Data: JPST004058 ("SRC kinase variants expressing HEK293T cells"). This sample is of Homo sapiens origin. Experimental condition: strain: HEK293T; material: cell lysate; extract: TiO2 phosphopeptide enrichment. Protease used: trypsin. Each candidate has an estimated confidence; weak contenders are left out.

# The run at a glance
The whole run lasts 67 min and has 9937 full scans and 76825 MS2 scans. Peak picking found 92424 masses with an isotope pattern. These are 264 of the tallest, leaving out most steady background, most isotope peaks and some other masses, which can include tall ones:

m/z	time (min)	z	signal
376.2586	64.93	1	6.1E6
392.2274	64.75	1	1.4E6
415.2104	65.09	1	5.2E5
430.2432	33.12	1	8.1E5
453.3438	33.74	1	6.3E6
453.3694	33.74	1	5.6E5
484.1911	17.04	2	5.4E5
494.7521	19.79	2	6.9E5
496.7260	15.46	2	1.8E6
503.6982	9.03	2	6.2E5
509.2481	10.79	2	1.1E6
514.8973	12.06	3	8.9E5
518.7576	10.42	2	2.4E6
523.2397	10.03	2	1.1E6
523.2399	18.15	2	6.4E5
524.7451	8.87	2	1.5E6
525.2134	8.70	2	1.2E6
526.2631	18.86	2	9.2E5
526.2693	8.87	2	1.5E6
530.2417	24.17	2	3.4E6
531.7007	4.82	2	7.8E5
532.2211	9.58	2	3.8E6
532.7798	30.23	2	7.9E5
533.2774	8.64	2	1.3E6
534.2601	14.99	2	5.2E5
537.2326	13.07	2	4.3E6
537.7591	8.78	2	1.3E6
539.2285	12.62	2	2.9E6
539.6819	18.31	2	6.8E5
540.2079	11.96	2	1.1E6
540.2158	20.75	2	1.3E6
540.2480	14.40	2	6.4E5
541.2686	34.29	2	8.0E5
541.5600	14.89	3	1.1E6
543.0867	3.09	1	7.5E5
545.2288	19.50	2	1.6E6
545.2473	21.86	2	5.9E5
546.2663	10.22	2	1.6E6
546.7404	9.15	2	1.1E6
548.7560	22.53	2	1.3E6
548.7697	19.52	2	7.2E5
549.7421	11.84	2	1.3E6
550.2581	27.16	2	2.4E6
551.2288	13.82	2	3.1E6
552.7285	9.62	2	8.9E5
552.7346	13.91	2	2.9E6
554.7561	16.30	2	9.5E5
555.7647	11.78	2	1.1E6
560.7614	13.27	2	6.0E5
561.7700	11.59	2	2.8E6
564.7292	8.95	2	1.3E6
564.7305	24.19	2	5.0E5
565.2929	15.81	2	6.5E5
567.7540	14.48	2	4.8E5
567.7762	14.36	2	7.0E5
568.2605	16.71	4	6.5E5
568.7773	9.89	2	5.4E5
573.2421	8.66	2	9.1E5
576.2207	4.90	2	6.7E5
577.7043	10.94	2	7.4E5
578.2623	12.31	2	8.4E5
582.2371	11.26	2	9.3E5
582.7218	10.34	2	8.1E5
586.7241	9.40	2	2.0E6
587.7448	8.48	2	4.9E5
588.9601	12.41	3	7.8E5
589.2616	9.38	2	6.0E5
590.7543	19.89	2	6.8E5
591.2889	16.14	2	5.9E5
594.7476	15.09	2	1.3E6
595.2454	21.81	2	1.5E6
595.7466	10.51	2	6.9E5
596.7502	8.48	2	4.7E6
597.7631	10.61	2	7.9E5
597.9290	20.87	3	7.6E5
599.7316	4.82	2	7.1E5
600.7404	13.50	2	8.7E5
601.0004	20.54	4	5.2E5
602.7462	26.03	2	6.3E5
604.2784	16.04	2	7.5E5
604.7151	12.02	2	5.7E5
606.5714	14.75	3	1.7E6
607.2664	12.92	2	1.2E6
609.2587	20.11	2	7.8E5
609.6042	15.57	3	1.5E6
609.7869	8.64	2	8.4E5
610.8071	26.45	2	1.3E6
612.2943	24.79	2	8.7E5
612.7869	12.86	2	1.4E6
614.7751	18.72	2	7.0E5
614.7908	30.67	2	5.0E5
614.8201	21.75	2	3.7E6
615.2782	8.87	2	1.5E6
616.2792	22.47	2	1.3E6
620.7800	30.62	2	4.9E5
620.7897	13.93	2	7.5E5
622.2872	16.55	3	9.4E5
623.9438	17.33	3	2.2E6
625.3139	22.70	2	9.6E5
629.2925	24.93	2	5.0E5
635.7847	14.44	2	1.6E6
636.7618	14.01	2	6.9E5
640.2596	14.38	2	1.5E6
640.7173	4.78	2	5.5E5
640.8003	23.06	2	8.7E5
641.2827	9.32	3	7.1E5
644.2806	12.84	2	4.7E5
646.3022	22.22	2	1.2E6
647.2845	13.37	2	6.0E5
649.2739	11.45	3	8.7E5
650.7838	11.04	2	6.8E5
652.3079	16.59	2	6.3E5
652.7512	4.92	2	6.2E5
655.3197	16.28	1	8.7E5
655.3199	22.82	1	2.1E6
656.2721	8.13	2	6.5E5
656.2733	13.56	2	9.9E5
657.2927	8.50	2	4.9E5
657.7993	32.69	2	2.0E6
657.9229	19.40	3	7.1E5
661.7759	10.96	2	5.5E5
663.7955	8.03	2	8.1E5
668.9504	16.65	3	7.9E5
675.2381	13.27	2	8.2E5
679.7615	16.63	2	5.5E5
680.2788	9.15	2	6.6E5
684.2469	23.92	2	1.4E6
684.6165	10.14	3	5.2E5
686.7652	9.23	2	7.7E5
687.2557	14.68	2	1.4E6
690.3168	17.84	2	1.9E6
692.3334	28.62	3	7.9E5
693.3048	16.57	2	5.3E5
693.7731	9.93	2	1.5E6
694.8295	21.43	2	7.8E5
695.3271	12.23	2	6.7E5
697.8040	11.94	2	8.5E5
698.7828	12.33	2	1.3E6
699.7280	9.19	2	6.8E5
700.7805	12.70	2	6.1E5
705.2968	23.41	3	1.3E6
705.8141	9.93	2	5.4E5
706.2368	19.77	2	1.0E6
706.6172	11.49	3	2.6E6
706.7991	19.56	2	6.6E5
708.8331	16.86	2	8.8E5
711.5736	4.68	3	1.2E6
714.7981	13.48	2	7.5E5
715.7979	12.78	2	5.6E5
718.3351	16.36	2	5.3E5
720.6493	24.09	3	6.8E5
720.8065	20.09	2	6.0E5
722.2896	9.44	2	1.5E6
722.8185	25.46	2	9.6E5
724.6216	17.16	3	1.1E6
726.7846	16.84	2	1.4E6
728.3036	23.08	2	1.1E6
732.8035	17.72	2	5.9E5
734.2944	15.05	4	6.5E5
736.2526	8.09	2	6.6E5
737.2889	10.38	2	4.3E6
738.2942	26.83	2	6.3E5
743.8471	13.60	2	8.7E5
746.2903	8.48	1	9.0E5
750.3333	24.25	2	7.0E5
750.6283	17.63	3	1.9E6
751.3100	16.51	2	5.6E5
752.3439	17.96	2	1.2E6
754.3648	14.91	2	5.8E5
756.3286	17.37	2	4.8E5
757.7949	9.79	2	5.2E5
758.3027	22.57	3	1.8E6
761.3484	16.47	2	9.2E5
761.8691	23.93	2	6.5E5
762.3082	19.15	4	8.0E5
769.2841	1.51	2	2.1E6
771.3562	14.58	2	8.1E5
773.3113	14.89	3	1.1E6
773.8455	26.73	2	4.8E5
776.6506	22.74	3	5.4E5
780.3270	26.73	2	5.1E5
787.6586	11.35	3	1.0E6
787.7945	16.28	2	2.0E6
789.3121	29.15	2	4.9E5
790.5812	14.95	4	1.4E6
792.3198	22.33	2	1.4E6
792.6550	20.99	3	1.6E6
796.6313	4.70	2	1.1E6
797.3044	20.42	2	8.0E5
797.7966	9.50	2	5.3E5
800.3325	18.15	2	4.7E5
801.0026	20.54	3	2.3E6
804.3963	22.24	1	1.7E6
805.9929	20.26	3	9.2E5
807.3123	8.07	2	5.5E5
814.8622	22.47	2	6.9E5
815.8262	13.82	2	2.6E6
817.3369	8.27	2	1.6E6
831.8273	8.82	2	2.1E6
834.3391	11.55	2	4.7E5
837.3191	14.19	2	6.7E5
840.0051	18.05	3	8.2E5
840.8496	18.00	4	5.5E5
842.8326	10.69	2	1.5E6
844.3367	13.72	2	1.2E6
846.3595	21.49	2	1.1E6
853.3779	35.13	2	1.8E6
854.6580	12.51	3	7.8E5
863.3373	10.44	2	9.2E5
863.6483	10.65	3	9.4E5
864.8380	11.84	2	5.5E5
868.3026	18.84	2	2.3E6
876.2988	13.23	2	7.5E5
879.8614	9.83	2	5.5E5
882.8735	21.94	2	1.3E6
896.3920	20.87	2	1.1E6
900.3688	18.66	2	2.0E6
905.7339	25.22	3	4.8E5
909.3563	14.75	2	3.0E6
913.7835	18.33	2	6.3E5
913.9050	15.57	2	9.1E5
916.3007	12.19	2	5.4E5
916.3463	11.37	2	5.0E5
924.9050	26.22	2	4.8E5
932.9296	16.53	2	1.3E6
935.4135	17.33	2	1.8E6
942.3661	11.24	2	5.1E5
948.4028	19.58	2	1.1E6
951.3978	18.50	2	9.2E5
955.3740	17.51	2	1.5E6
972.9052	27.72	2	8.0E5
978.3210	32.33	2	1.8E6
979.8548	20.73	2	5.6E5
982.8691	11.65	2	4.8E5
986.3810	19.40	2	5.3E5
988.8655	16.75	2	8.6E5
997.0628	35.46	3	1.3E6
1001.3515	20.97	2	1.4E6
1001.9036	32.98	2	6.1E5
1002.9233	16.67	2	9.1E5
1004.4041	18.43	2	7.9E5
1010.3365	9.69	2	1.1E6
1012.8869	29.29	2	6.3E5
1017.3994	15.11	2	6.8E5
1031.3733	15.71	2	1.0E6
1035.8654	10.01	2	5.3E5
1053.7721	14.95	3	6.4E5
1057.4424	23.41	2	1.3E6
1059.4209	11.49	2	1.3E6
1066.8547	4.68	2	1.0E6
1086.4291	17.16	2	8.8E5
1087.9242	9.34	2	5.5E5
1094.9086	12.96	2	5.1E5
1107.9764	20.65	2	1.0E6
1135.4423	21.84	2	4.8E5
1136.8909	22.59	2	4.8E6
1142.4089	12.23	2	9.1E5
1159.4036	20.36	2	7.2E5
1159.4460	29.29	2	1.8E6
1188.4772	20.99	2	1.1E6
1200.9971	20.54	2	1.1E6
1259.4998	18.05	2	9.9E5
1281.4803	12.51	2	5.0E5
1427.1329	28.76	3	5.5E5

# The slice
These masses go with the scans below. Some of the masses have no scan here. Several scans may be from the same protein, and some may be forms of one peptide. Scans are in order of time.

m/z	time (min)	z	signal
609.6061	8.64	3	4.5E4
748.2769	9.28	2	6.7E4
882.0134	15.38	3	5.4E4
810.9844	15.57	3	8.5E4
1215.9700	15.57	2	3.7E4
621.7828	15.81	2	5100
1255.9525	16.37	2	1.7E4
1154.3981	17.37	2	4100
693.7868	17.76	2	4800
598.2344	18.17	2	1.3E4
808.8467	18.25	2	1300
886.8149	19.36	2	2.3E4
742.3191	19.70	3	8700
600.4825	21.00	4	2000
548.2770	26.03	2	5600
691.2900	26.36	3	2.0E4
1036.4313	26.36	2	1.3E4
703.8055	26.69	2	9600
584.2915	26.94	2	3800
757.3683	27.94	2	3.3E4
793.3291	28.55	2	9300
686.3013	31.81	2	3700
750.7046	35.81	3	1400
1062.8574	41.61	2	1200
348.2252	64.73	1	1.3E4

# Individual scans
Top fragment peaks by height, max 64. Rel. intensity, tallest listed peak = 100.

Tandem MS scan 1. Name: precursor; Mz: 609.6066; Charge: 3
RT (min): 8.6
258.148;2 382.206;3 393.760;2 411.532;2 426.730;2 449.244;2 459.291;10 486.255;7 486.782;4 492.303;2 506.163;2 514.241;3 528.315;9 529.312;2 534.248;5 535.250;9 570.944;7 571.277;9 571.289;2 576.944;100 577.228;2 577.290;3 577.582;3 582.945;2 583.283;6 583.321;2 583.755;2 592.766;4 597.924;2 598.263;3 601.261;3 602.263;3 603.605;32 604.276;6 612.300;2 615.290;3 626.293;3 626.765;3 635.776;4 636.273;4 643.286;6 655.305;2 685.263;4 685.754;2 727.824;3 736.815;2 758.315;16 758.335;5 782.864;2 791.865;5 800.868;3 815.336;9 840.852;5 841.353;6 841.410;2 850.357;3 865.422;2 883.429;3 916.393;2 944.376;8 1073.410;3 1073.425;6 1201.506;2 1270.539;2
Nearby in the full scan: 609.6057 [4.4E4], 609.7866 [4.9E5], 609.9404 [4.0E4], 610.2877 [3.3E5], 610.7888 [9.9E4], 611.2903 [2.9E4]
Explained peaks:
459.291  y4
486.255  y9-H3PO4++
514.241  b4
528.315  y5-H3PO4
535.250  y9++
576.944  parent-H3PO4+++
583.755  y10-H2O++
592.766  y10++
601.261  b10++
603.605  parent-H2O+++
615.290  a5
626.293  y5
635.776  b11-H3PO4++
636.273  b11-H3PO4++ M+1
643.286  b5
727.824  b13-H3PO4++
758.315  b6
791.865  b14-H3PO4++
815.336  b7
840.852  b14++
841.353  b14++ M+1
865.422  y7-H2O
883.429  y7
944.376  b8
1073.425  b9
1201.506  b10
1270.539  b11-H3PO4
Candidates, best first:
  RPMEEDGEEKS[Phospho]PSKK: confident, 98%

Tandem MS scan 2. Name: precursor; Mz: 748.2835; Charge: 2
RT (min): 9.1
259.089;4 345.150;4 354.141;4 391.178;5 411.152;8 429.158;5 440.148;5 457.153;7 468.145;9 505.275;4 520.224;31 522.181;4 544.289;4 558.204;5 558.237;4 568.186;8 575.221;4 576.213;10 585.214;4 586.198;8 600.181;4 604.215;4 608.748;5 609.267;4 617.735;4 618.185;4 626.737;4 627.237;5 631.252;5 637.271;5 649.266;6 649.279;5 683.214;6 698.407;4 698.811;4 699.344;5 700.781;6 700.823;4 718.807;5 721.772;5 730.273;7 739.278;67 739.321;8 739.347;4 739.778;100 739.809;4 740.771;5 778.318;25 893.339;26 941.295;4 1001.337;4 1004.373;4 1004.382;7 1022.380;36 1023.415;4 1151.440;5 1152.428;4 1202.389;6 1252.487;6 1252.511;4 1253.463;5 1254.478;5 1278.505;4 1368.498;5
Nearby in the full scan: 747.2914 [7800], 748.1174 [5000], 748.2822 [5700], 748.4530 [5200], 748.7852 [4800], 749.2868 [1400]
Explained peaks:
391.178  y3
457.153  b4-NH3
520.224  y4
576.213  y9++
585.214  b5-H2O
586.198  b5-NH3
617.735  y10-H2O++
626.737  y10++
627.237  y10++ M+1
631.252  y5-H2O
649.266  y5
739.278  parent-H2O++
739.778  parent-NH3++
778.318  y6
893.339  y7
1004.373  y8-H2O
1022.380  y8
1202.389  b10-H2O
1252.487  y10
Candidates, best first:
  QDTEEDEEEDEK: confident, 99%

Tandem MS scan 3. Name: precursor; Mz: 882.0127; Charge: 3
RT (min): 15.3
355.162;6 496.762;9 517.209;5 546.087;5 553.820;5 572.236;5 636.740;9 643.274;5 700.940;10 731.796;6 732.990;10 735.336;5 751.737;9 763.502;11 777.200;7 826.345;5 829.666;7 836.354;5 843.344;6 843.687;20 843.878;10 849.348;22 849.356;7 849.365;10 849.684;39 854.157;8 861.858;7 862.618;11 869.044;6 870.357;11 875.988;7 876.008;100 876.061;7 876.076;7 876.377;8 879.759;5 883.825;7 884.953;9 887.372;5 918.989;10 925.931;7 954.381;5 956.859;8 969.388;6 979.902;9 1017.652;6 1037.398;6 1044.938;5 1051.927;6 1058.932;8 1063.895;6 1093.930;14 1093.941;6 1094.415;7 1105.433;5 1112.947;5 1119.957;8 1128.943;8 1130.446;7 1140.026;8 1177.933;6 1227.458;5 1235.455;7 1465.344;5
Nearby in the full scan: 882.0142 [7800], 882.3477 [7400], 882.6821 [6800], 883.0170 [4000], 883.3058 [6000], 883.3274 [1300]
Explained peaks:
572.236  b7
849.356  parent-H3PO4+++
876.008  parent-H2O+++
1044.938  y19-H3PO4++
1063.895  b20++
1093.930  y19++
1235.455  b23++
Candidates, best first:
  EGEAAGGDHETESTS[Phospho]DKETDIDDR: doubtful, 35%
  EGEAAGGDHETES[Phospho]TSDKETDIDDR: doubtful, 20%
  EGEAAGGDHETESTSDKET[Phospho]DIDDR: doubtful, 15%
  EGEAAGGDHET[Phospho]ESTSDKETDIDDR: doubtful, 10%

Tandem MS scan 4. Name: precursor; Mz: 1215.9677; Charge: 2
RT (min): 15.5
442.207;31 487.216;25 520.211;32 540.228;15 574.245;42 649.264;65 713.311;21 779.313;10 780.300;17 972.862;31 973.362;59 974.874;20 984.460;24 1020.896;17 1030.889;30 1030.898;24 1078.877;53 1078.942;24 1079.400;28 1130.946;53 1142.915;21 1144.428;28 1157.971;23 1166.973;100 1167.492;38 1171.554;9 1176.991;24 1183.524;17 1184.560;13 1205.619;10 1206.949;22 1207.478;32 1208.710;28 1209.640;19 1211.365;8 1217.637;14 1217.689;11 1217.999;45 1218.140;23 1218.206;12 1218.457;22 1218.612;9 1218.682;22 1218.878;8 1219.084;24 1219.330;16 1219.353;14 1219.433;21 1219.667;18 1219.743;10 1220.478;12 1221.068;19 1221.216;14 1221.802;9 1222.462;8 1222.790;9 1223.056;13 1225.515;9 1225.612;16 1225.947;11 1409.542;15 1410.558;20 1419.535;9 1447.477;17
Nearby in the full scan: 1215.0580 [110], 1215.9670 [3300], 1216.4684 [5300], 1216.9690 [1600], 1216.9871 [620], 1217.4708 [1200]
Explained peaks:
487.216  b5
574.245  b6
649.264  y5
972.862  y16++
973.362  y16++ M+1
984.460  b10
1020.896  b18++
1142.915  b20++
1166.973  parent-H3PO4++
1206.949  parent-H2O++
1207.478  parent-NH3++
1409.542  b13
1447.477  y11
Candidates, best first:
  NGSLDSPGKQDT[Phospho]EEDEEEDEK: fairly confident, 90%

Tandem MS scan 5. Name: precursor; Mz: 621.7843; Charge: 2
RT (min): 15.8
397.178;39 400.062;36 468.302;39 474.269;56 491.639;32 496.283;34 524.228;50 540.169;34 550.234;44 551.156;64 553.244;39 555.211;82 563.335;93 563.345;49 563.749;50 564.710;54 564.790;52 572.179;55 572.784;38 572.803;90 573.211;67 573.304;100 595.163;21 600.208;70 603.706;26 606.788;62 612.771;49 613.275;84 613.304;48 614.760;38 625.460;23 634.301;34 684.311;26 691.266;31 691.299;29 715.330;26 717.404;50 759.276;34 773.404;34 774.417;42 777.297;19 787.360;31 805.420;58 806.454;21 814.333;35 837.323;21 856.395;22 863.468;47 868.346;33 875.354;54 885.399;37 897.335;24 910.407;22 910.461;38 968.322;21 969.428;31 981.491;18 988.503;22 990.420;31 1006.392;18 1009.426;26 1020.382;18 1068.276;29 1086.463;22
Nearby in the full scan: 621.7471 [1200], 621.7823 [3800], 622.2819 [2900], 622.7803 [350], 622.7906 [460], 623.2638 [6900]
Explained peaks:
397.178  b6-H3PO4
563.335  y5
572.803  parent-H3PO4++
573.304  parent-H3PO4++ M+1
612.771  parent-H2O++
613.275  parent-NH3++
759.276  b9-H2O
777.297  b9
805.420  y8
988.503  y11-H3PO4
1086.463  y11
Candidates, best first:
  GVGS[Phospho]GGQGPPPPR: fairly confident, 90%

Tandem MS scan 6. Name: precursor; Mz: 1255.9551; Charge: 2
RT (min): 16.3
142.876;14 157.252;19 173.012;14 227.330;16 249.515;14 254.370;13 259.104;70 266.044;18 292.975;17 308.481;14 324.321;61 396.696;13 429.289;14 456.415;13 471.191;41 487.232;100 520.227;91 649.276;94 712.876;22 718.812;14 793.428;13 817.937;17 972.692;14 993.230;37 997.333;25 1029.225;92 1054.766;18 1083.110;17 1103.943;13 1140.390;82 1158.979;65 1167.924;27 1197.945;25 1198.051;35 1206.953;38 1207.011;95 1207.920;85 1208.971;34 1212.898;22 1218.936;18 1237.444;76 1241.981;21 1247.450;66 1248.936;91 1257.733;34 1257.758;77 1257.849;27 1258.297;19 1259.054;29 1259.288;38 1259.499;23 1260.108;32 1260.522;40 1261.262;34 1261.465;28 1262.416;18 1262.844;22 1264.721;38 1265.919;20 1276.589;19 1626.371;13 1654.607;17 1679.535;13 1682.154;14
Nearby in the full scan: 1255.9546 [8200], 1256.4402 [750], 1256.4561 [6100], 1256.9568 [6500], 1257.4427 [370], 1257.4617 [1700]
Explained peaks:
259.104  b3
520.227  y4
649.276  y5
1206.953  parent-H3PO4++
1247.450  parent-NH3++
Candidates, best first:
  NGSLDS[Phospho]PGKQDT[Phospho]EEDEEEDEK: tentative, 50%

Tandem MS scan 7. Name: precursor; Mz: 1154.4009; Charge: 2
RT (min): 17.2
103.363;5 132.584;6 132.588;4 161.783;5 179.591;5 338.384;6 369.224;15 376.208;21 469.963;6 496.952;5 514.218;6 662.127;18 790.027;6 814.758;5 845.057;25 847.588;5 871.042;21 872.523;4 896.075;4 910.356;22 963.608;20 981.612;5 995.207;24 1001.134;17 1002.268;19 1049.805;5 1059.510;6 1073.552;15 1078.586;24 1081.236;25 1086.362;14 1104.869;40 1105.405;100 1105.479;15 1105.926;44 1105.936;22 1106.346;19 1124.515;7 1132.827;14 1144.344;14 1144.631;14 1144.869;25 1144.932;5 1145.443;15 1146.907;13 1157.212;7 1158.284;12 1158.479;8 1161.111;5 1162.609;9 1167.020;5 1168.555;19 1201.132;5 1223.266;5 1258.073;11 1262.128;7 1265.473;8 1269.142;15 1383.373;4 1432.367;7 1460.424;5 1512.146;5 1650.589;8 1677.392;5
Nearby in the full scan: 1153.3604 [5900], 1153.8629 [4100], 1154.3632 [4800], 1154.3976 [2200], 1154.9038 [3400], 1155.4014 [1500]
Explained peaks: none
Candidates, best first: none found

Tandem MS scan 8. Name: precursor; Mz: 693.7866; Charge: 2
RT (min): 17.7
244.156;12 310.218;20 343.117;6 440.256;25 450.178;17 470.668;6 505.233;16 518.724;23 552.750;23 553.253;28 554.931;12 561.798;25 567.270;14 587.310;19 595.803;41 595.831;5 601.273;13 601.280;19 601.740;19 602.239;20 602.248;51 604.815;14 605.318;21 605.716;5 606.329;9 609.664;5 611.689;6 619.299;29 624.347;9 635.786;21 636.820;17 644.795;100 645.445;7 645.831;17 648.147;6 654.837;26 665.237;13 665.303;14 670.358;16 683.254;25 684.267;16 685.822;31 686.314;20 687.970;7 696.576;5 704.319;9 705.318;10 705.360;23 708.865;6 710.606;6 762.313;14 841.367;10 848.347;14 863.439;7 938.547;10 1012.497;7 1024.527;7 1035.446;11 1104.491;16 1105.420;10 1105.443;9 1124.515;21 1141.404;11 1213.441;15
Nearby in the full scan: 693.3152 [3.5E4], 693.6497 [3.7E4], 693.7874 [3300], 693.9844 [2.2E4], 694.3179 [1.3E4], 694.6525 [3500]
Explained peaks:
440.256  y4
552.750  y10-H3PO4++
553.253  y10-H3PO4++ M+1
601.280  y11-H3PO4++
601.740  y10++
602.239  y10++ M+1
606.329  y6-H3PO4
644.795  parent-H3PO4++
665.237  b6-H2O
683.254  b6
686.314  y6-H2O
704.319  y6
841.367  y7
1104.491  y10-H3PO4
1105.420  y9
1141.404  b10
Candidates, best first:
  SPPS[Phospho]PHPS[Phospho]PPAR: confident, 99%

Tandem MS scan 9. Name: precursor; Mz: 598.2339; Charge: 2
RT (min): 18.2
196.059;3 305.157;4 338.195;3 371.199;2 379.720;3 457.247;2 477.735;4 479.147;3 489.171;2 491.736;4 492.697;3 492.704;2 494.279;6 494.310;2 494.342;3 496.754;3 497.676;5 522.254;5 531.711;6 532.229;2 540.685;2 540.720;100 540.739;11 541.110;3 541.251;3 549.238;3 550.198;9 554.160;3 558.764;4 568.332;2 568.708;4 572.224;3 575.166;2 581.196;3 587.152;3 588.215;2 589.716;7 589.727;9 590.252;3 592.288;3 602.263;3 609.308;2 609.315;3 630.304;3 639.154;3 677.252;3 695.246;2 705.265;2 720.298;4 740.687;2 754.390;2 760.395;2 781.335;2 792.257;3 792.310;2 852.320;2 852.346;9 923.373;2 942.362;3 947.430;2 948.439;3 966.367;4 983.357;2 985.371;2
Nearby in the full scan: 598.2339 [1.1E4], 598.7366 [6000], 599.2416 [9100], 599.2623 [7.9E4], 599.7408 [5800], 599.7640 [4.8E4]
Explained peaks:
305.157  y4++
494.279  y3
531.711  y7-H2O++
540.720  y7++
549.238  parent-H3PO4++
587.152  b4
589.716  parent-NH3++
592.288  y4-NH3
609.308  y4
852.346  y5
966.367  y6-NH3
Candidates, best first:
  DPMY[Phospho]DRYR: fairly confident, 95%

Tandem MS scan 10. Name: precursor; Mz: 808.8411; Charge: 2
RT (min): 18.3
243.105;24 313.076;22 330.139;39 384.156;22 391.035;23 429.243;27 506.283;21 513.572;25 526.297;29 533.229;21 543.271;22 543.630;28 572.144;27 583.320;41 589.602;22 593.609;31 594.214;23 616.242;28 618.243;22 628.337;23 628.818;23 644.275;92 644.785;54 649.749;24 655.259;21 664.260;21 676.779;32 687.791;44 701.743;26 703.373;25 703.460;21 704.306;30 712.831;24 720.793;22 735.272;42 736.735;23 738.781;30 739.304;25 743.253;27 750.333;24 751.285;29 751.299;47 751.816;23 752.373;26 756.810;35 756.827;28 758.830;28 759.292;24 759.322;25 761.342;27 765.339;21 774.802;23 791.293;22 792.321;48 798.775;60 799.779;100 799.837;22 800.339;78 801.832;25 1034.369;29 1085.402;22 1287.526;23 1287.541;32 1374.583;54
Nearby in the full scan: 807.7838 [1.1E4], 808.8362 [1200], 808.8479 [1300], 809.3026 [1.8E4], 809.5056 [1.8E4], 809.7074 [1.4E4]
Explained peaks:
243.105  b2
330.139  b3
429.243  y4
526.297  y5
583.320  y6
644.275  y11++
687.791  y12++
751.816  y13++
799.837  parent-H2O++
800.339  parent-NH3++
1034.369  b8
1287.541  y11
1374.583  y12
Candidates, best first:
  NQSPY[Phospho]SNYGPPQGK: tentative, 45%
  NQSPYS[Phospho]NYGPPQGK: doubtful, 15%
  NQSPYSNY[Phospho]GPPQGK: doubtful, 5%

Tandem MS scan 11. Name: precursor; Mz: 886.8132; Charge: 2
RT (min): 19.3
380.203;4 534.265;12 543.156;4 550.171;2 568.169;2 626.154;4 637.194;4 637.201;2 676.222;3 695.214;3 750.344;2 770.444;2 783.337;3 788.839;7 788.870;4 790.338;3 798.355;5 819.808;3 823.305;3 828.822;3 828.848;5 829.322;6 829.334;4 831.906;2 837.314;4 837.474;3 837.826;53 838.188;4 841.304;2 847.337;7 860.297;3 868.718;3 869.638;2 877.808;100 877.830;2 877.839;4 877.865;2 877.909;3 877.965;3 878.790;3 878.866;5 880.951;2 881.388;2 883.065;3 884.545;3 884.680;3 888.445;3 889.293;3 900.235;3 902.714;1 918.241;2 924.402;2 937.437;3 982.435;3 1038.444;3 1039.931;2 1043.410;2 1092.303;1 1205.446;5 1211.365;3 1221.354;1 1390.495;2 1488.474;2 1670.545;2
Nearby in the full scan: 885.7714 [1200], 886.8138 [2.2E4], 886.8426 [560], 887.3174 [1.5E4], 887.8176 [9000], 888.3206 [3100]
Explained peaks:
534.265  y4
568.169  b4
637.201  b5-H3PO4
750.344  y6
837.826  parent-H3PO4++
877.808  parent-H2O++
918.241  b8-H2O
924.402  y8
1038.444  y10
1092.303  b10-H2O
1205.446  y11
1221.354  b11-H2O
Candidates, best first:
  ERS[Phospho]DS[Phospho]GGSSSEPFDR: fairly confident, 90%

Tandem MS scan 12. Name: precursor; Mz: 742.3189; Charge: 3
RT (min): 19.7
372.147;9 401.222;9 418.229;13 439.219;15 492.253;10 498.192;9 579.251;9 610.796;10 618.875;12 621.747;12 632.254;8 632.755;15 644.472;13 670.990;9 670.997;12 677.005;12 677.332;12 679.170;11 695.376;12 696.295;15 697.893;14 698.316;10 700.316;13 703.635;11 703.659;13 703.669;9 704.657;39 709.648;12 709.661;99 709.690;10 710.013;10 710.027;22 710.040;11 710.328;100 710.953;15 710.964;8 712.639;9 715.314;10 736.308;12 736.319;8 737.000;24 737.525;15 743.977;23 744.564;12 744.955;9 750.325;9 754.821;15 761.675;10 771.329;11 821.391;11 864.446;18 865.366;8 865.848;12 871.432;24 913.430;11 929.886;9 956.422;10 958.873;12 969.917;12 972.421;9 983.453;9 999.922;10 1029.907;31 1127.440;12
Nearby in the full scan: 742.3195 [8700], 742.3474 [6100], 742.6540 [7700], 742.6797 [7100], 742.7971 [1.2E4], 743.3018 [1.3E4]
Explained peaks:
372.147  b5-H3PO4
498.192  y4
632.254  b14++
709.661  parent-H3PO4+++
736.319  parent-H2O+++
771.329  b10-H3PO4
821.391  y16++
913.430  y19-NH3++
956.422  b21++
Candidates, best first:
  S[Phospho]GTGSGGSTPHISGPGPGRPSS[Phospho]K: doubtful, 15%
  S[Phospho]GTGSGGSTPHIS[Phospho]GPGPGRPSSK: doubtful, 10%
  S[Phospho]GTGSGGST[Phospho]PHISGPGPGRPSSK: doubtful, 10%
  SGTGS[Phospho]GGSTPHIS[Phospho]GPGPGRPSSK: doubtful, 5%

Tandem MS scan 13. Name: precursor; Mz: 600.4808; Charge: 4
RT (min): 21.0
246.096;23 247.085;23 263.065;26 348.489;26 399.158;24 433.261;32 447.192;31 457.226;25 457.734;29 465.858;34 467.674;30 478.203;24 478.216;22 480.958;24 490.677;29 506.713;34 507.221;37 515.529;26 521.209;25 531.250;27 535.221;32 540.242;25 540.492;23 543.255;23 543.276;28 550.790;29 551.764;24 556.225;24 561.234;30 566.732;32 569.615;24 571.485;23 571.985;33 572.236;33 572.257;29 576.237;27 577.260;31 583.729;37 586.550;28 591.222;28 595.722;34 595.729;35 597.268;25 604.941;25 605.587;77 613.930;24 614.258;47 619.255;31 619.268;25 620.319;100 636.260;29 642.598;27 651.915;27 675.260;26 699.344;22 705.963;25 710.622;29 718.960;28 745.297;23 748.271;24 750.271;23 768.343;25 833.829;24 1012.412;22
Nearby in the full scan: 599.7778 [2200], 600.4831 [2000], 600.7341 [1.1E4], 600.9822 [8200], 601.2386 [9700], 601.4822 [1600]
Explained peaks: none
Candidates, best first: no confident match

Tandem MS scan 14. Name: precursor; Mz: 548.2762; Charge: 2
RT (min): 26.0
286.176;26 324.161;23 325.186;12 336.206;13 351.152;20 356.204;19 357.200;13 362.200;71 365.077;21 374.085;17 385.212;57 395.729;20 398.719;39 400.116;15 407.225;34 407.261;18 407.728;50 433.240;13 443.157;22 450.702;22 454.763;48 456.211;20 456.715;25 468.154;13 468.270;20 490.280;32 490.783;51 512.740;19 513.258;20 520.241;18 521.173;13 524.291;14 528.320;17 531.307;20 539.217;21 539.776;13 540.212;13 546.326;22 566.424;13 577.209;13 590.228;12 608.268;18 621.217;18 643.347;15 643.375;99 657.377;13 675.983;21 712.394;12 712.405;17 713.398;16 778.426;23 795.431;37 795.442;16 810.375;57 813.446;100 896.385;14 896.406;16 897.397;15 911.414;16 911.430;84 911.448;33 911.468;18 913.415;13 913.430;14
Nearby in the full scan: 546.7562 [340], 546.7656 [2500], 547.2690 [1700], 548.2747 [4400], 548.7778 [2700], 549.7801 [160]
Explained peaks:
286.176  b3
362.200  y4
407.225  y9-H3PO4++
433.240  y5
456.211  y9++
528.320  y6-H2O
546.326  y6
643.375  y7
712.394  y8-H3PO4
810.375  y8
813.446  y9-H3PO4
911.430  y9
Candidates, best first:
  AITS[Phospho]PLAAGSK: confident, 99%

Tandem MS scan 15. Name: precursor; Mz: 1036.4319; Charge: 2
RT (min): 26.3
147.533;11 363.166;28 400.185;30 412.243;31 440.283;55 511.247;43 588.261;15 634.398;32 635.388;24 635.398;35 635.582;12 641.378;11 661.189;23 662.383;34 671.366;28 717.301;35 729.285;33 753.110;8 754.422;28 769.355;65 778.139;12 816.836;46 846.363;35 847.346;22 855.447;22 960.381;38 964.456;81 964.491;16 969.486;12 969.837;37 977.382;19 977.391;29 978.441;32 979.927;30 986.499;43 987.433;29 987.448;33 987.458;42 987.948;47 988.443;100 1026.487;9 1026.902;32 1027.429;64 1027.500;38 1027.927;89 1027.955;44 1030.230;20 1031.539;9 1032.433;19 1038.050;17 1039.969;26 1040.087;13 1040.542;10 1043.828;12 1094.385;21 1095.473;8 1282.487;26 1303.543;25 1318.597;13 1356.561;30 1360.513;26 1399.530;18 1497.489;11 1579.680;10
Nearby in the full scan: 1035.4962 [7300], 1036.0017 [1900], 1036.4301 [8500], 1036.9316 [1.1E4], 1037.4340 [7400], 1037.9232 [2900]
Explained peaks:
588.261  b5
671.366  y6-H3PO4
717.301  b6
769.355  y6
846.363  b7
960.381  b8-NH3
977.391  b8
987.448  parent-H3PO4++
987.948  parent-H3PO4++ M+1
988.443  parent-H3PO4++ M+2
1027.429  parent-H2O++
1027.927  parent-NH3++
1095.473  y9
Candidates, best first:
  ENDKTEEMPNDS[Phospho]VLENK: fairly confident, 90%

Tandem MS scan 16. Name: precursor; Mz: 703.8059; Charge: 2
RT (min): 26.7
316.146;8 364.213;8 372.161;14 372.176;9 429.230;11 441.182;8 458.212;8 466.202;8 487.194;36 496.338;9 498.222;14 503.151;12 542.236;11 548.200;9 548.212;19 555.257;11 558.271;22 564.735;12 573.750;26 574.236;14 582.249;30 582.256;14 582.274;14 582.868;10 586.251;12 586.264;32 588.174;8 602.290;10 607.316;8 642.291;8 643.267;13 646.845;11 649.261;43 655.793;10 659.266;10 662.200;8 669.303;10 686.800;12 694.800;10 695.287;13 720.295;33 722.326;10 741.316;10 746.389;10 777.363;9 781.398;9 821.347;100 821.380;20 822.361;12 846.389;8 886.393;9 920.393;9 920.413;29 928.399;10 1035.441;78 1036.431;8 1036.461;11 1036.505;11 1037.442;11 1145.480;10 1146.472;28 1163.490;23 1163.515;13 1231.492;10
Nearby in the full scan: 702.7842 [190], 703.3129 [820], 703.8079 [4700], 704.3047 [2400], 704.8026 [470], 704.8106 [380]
Explained peaks:
487.194  b4
503.151  internal TSAY[Phospho]
548.212  y4
558.271  a5
582.256  y10++
586.264  b5
649.261  y5
669.303  b6-H2O
694.800  parent-H2O++
695.287  parent-NH3++
720.295  y6
741.316  b7-NH3
821.347  y7
920.413  y8
1035.441  y9
1145.480  y10-H2O
1146.472  y10-NH3
1163.490  y10
Candidates, best first:
  GWQDVTATSAY[Phospho]K: confident, 99%

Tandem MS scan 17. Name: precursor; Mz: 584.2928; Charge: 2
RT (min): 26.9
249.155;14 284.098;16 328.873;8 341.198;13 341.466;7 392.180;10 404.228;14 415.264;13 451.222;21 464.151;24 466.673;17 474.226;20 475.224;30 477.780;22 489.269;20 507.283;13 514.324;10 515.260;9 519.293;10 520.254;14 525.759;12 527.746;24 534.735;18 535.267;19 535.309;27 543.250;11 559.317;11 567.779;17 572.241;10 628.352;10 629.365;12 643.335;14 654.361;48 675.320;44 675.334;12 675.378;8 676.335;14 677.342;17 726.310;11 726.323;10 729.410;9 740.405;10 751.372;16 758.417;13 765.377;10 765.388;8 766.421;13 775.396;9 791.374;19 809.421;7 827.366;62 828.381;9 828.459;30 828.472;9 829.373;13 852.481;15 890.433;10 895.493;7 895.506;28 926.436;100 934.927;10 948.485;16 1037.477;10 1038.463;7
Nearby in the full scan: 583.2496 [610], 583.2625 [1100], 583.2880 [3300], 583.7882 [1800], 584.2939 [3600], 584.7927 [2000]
Explained peaks:
341.198  y3-H2O
527.746  y9++
535.309  parent-H3PO4++
559.317  y5
628.352  y6-H3PO4
726.323  y6
791.374  b7-H2O
827.366  y7
828.459  y8-H3PO4
895.493  b9-H3PO4
926.436  y8
1037.477  y9-NH3
Candidates, best first:
  IQVTS[Phospho]LSPSR: tentative, 40%
  IQVTSLSPS[Phospho]R: doubtful, 30%
  IQVTSLS[Phospho]PSR: doubtful, 25%

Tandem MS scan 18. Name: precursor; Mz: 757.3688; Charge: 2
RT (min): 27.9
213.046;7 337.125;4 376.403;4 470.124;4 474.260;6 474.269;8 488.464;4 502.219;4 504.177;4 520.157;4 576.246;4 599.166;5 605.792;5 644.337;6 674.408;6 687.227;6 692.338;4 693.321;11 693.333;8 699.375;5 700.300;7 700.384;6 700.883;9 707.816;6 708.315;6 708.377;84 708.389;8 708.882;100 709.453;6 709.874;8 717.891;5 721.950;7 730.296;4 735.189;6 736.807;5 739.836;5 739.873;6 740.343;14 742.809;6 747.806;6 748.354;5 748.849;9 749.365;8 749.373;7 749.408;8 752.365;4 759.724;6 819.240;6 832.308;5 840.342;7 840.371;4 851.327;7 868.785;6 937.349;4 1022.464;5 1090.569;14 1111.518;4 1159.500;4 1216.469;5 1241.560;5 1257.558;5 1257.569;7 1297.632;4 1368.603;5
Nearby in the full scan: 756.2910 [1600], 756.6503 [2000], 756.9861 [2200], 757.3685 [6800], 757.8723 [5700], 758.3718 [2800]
Explained peaks:
474.269  y4
605.792  b11++
644.337  y12-H3PO4++
693.321  y12++
708.377  parent-H3PO4++
708.882  parent-H3PO4++ M+1
748.354  parent-H2O++
748.849  parent-NH3++
840.342  b7
1022.464  b9-H2O
1090.569  y10
1111.518  b10
1257.569  y11
1368.603  y12-NH3
Candidates, best first:
  KQS[Phospho]SSEISLAVER: fairly confident, 95%

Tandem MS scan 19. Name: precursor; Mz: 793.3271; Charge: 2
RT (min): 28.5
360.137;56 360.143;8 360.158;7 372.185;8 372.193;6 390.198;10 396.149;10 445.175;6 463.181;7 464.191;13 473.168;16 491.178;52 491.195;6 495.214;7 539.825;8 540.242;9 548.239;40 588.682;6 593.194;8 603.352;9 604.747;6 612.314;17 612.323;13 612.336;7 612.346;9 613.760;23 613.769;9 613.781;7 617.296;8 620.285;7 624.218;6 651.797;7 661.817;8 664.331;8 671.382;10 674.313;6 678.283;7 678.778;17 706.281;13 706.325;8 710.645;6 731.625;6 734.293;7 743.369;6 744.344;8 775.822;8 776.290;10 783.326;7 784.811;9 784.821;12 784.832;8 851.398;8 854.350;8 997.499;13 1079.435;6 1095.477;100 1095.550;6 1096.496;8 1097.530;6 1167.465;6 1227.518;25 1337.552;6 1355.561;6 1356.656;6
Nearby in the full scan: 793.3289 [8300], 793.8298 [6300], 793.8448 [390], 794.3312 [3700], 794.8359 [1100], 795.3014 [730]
Explained peaks:
360.143  b3
372.185  y3-H2O
390.198  y3
473.168  b4-H2O
491.178  b4
491.195  y8-NH3++
548.239  y9++
593.194  internal PNDS[Phospho]V
604.747  y10-H2O++
613.760  y10++
671.382  y6-H3PO4
678.283  y11++
706.281  internal PNDS[Phospho]VL
734.293  y12-NH3++
744.344  parent-H3PO4++
784.811  parent-NH3++
997.499  y9-H3PO4
1095.477  y9
1227.518  b11-H3PO4
1337.552  y11-H2O
1355.561  y11
Candidates, best first:
  TEEMPNDS[Phospho]VLENK: confident, 99%

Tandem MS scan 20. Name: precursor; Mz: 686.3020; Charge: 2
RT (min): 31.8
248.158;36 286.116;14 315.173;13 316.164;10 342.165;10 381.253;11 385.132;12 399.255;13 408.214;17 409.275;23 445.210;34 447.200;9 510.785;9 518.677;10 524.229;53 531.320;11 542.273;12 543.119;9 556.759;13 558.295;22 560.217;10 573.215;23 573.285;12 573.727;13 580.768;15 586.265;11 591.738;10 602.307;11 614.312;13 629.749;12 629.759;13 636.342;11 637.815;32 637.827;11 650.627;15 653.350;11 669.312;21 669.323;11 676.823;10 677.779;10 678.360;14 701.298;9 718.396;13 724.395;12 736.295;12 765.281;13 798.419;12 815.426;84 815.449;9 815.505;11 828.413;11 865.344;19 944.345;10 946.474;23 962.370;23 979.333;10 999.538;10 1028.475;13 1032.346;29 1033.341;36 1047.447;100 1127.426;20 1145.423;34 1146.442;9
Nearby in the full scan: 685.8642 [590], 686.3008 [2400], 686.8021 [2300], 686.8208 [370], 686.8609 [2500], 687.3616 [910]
Explained peaks:
248.158  y2
409.275  b4-H3PO4
524.229  y9-H3PO4++
573.215  y9++
580.768  y10-H3PO4++
629.759  y10++
653.350  b6-H3PO4
677.779  parent-NH3++
736.295  y6
865.344  y7
1032.346  y8
1033.341  y8 M+1
1047.447  y9-H3PO4
1127.426  y9-H2O
1145.423  y9
Candidates, best first:
  LLLS[Phospho]EDEEDTK: confident, 99%

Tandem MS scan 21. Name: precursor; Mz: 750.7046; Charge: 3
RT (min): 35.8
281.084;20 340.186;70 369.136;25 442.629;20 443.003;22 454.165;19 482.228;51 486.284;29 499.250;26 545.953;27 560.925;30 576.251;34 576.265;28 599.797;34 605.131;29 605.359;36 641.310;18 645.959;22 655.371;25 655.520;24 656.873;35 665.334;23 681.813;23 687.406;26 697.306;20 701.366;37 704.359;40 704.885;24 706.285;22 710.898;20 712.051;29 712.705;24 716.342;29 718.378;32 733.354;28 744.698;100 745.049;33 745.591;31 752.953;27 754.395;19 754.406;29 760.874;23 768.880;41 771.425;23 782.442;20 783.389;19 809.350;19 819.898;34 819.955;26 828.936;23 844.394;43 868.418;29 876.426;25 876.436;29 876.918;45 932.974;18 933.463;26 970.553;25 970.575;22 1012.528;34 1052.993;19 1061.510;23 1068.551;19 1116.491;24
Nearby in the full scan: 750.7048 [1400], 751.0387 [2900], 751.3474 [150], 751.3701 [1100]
Explained peaks:
340.186  internal EPL
369.136  b3-NH3
482.228  b4-NH3
499.250  b4
655.371  y12-H3PO4++
704.359  y12++
744.698  parent-H2O+++
768.880  y13++
876.426  y15++
932.974  y16++
970.553  y9-H3PO4
1012.528  y18-H3PO4++
1061.510  y18++
Candidates, best first:
  QEQINTEPLEDTVLS[Phospho]PTKK: leaning, 75%
  QEQINTEPLEDT[Phospho]VLSPTKK: doubtful, 5%
  QEQINTEPLEDTVLSPT[Phospho]KK: doubtful, 5%

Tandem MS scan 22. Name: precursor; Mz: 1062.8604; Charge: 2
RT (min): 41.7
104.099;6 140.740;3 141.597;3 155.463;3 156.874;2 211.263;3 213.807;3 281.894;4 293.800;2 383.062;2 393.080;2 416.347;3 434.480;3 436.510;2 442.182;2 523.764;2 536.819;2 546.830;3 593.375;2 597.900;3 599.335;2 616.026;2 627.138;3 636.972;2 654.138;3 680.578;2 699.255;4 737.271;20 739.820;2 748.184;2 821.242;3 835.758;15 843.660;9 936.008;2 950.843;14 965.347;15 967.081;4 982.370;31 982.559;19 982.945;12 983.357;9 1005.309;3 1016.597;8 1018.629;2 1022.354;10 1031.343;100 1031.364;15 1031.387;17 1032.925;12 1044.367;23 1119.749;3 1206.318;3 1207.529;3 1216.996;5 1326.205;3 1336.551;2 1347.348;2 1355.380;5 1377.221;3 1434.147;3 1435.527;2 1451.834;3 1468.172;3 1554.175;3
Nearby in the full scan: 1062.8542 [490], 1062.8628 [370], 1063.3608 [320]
Explained peaks: none
Candidates, best first: none found

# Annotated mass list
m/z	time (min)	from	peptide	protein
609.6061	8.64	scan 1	RPMEEDGEEKS[Phospho]PSKK	ILF3
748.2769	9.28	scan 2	QDTEEDEEEDEK	NUDC
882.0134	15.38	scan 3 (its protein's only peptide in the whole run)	EGEAAGGDHETESTS[Phospho]DKETDIDDR (only a guess)	CDS1, if the peptide is right (rests on one peptide)
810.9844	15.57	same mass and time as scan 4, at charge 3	NGSLDSPGKQDT[Phospho]EEDEEEDEK	NUDC
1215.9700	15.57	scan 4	NGSLDSPGKQDT[Phospho]EEDEEEDEK	NUDC
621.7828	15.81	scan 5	GVGS[Phospho]GGQGPPPPR	PRRC2A
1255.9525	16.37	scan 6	NGSLDS[Phospho]PGKQDT[Phospho]EEDEEEDEK (uncertain)	NUDC, if the peptide is right
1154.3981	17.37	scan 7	unknown	-
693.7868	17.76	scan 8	SPPS[Phospho]PHPS[Phospho]PPAR	CNTLN
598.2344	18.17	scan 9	DPMY[Phospho]DRYR	NCOA5
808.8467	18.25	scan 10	NQSPY[Phospho]SNYGPPQGK (only a guess)	ILF3, if the peptide is right
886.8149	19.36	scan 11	ERS[Phospho]DS[Phospho]GGSSSEPFDR	PRRC2A
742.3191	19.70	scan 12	S[Phospho]GTGSGGSTPHISGPGPGRPSS[Phospho]K (only a guess)	BCL11A, if the peptide is right
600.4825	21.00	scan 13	unknown	-
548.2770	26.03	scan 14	AITS[Phospho]PLAAGSK	HMGXB4
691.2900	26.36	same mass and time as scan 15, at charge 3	ENDKTEEMPNDS[Phospho]VLENK	NASP
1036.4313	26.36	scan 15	ENDKTEEMPNDS[Phospho]VLENK	NASP
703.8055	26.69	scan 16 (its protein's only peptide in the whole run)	GWQDVTATSAY[Phospho]K	TPD52 (rests on one peptide)
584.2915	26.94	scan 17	IQVTS[Phospho]LSPSR (site uncertain)	CNTLN
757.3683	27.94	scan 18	KQS[Phospho]SSEISLAVER	PRRC2A
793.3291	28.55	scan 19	TEEMPNDS[Phospho]VLENK	NASP
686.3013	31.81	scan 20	LLLS[Phospho]EDEEDTK	EIF3CL (or a close relative)
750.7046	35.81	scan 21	QEQINTEPLEDTVLS[Phospho]PTKK (site uncertain)	POLR1G
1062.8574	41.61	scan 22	unknown	-
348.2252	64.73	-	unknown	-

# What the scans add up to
- Scans 2 and 4: 2 peptides of Nuclear migration protein nudC (NUDC, Q9Y266). These scans cover residues 134-154 of its 331 residues. Scan 6 may belong here too.
- Scans 5, 11 and 18: 3 peptides of Protein PRRC2A (PRRC2A, P48634). These scans cover residues 454-466, 757-771 and 905-917 of its 2157 residues.
- Scans 8 and 17: 2 peptides of Centlein (CNTLN, Q9NXG0). These scans cover residues 5-16 and 1079-1088 of its 1405 residues.
- Scans 15 and 19: 2 peptides of Nuclear autoantigenic sperm protein (NASP, P49321). These scans cover residues 486-502 of its 788 residues.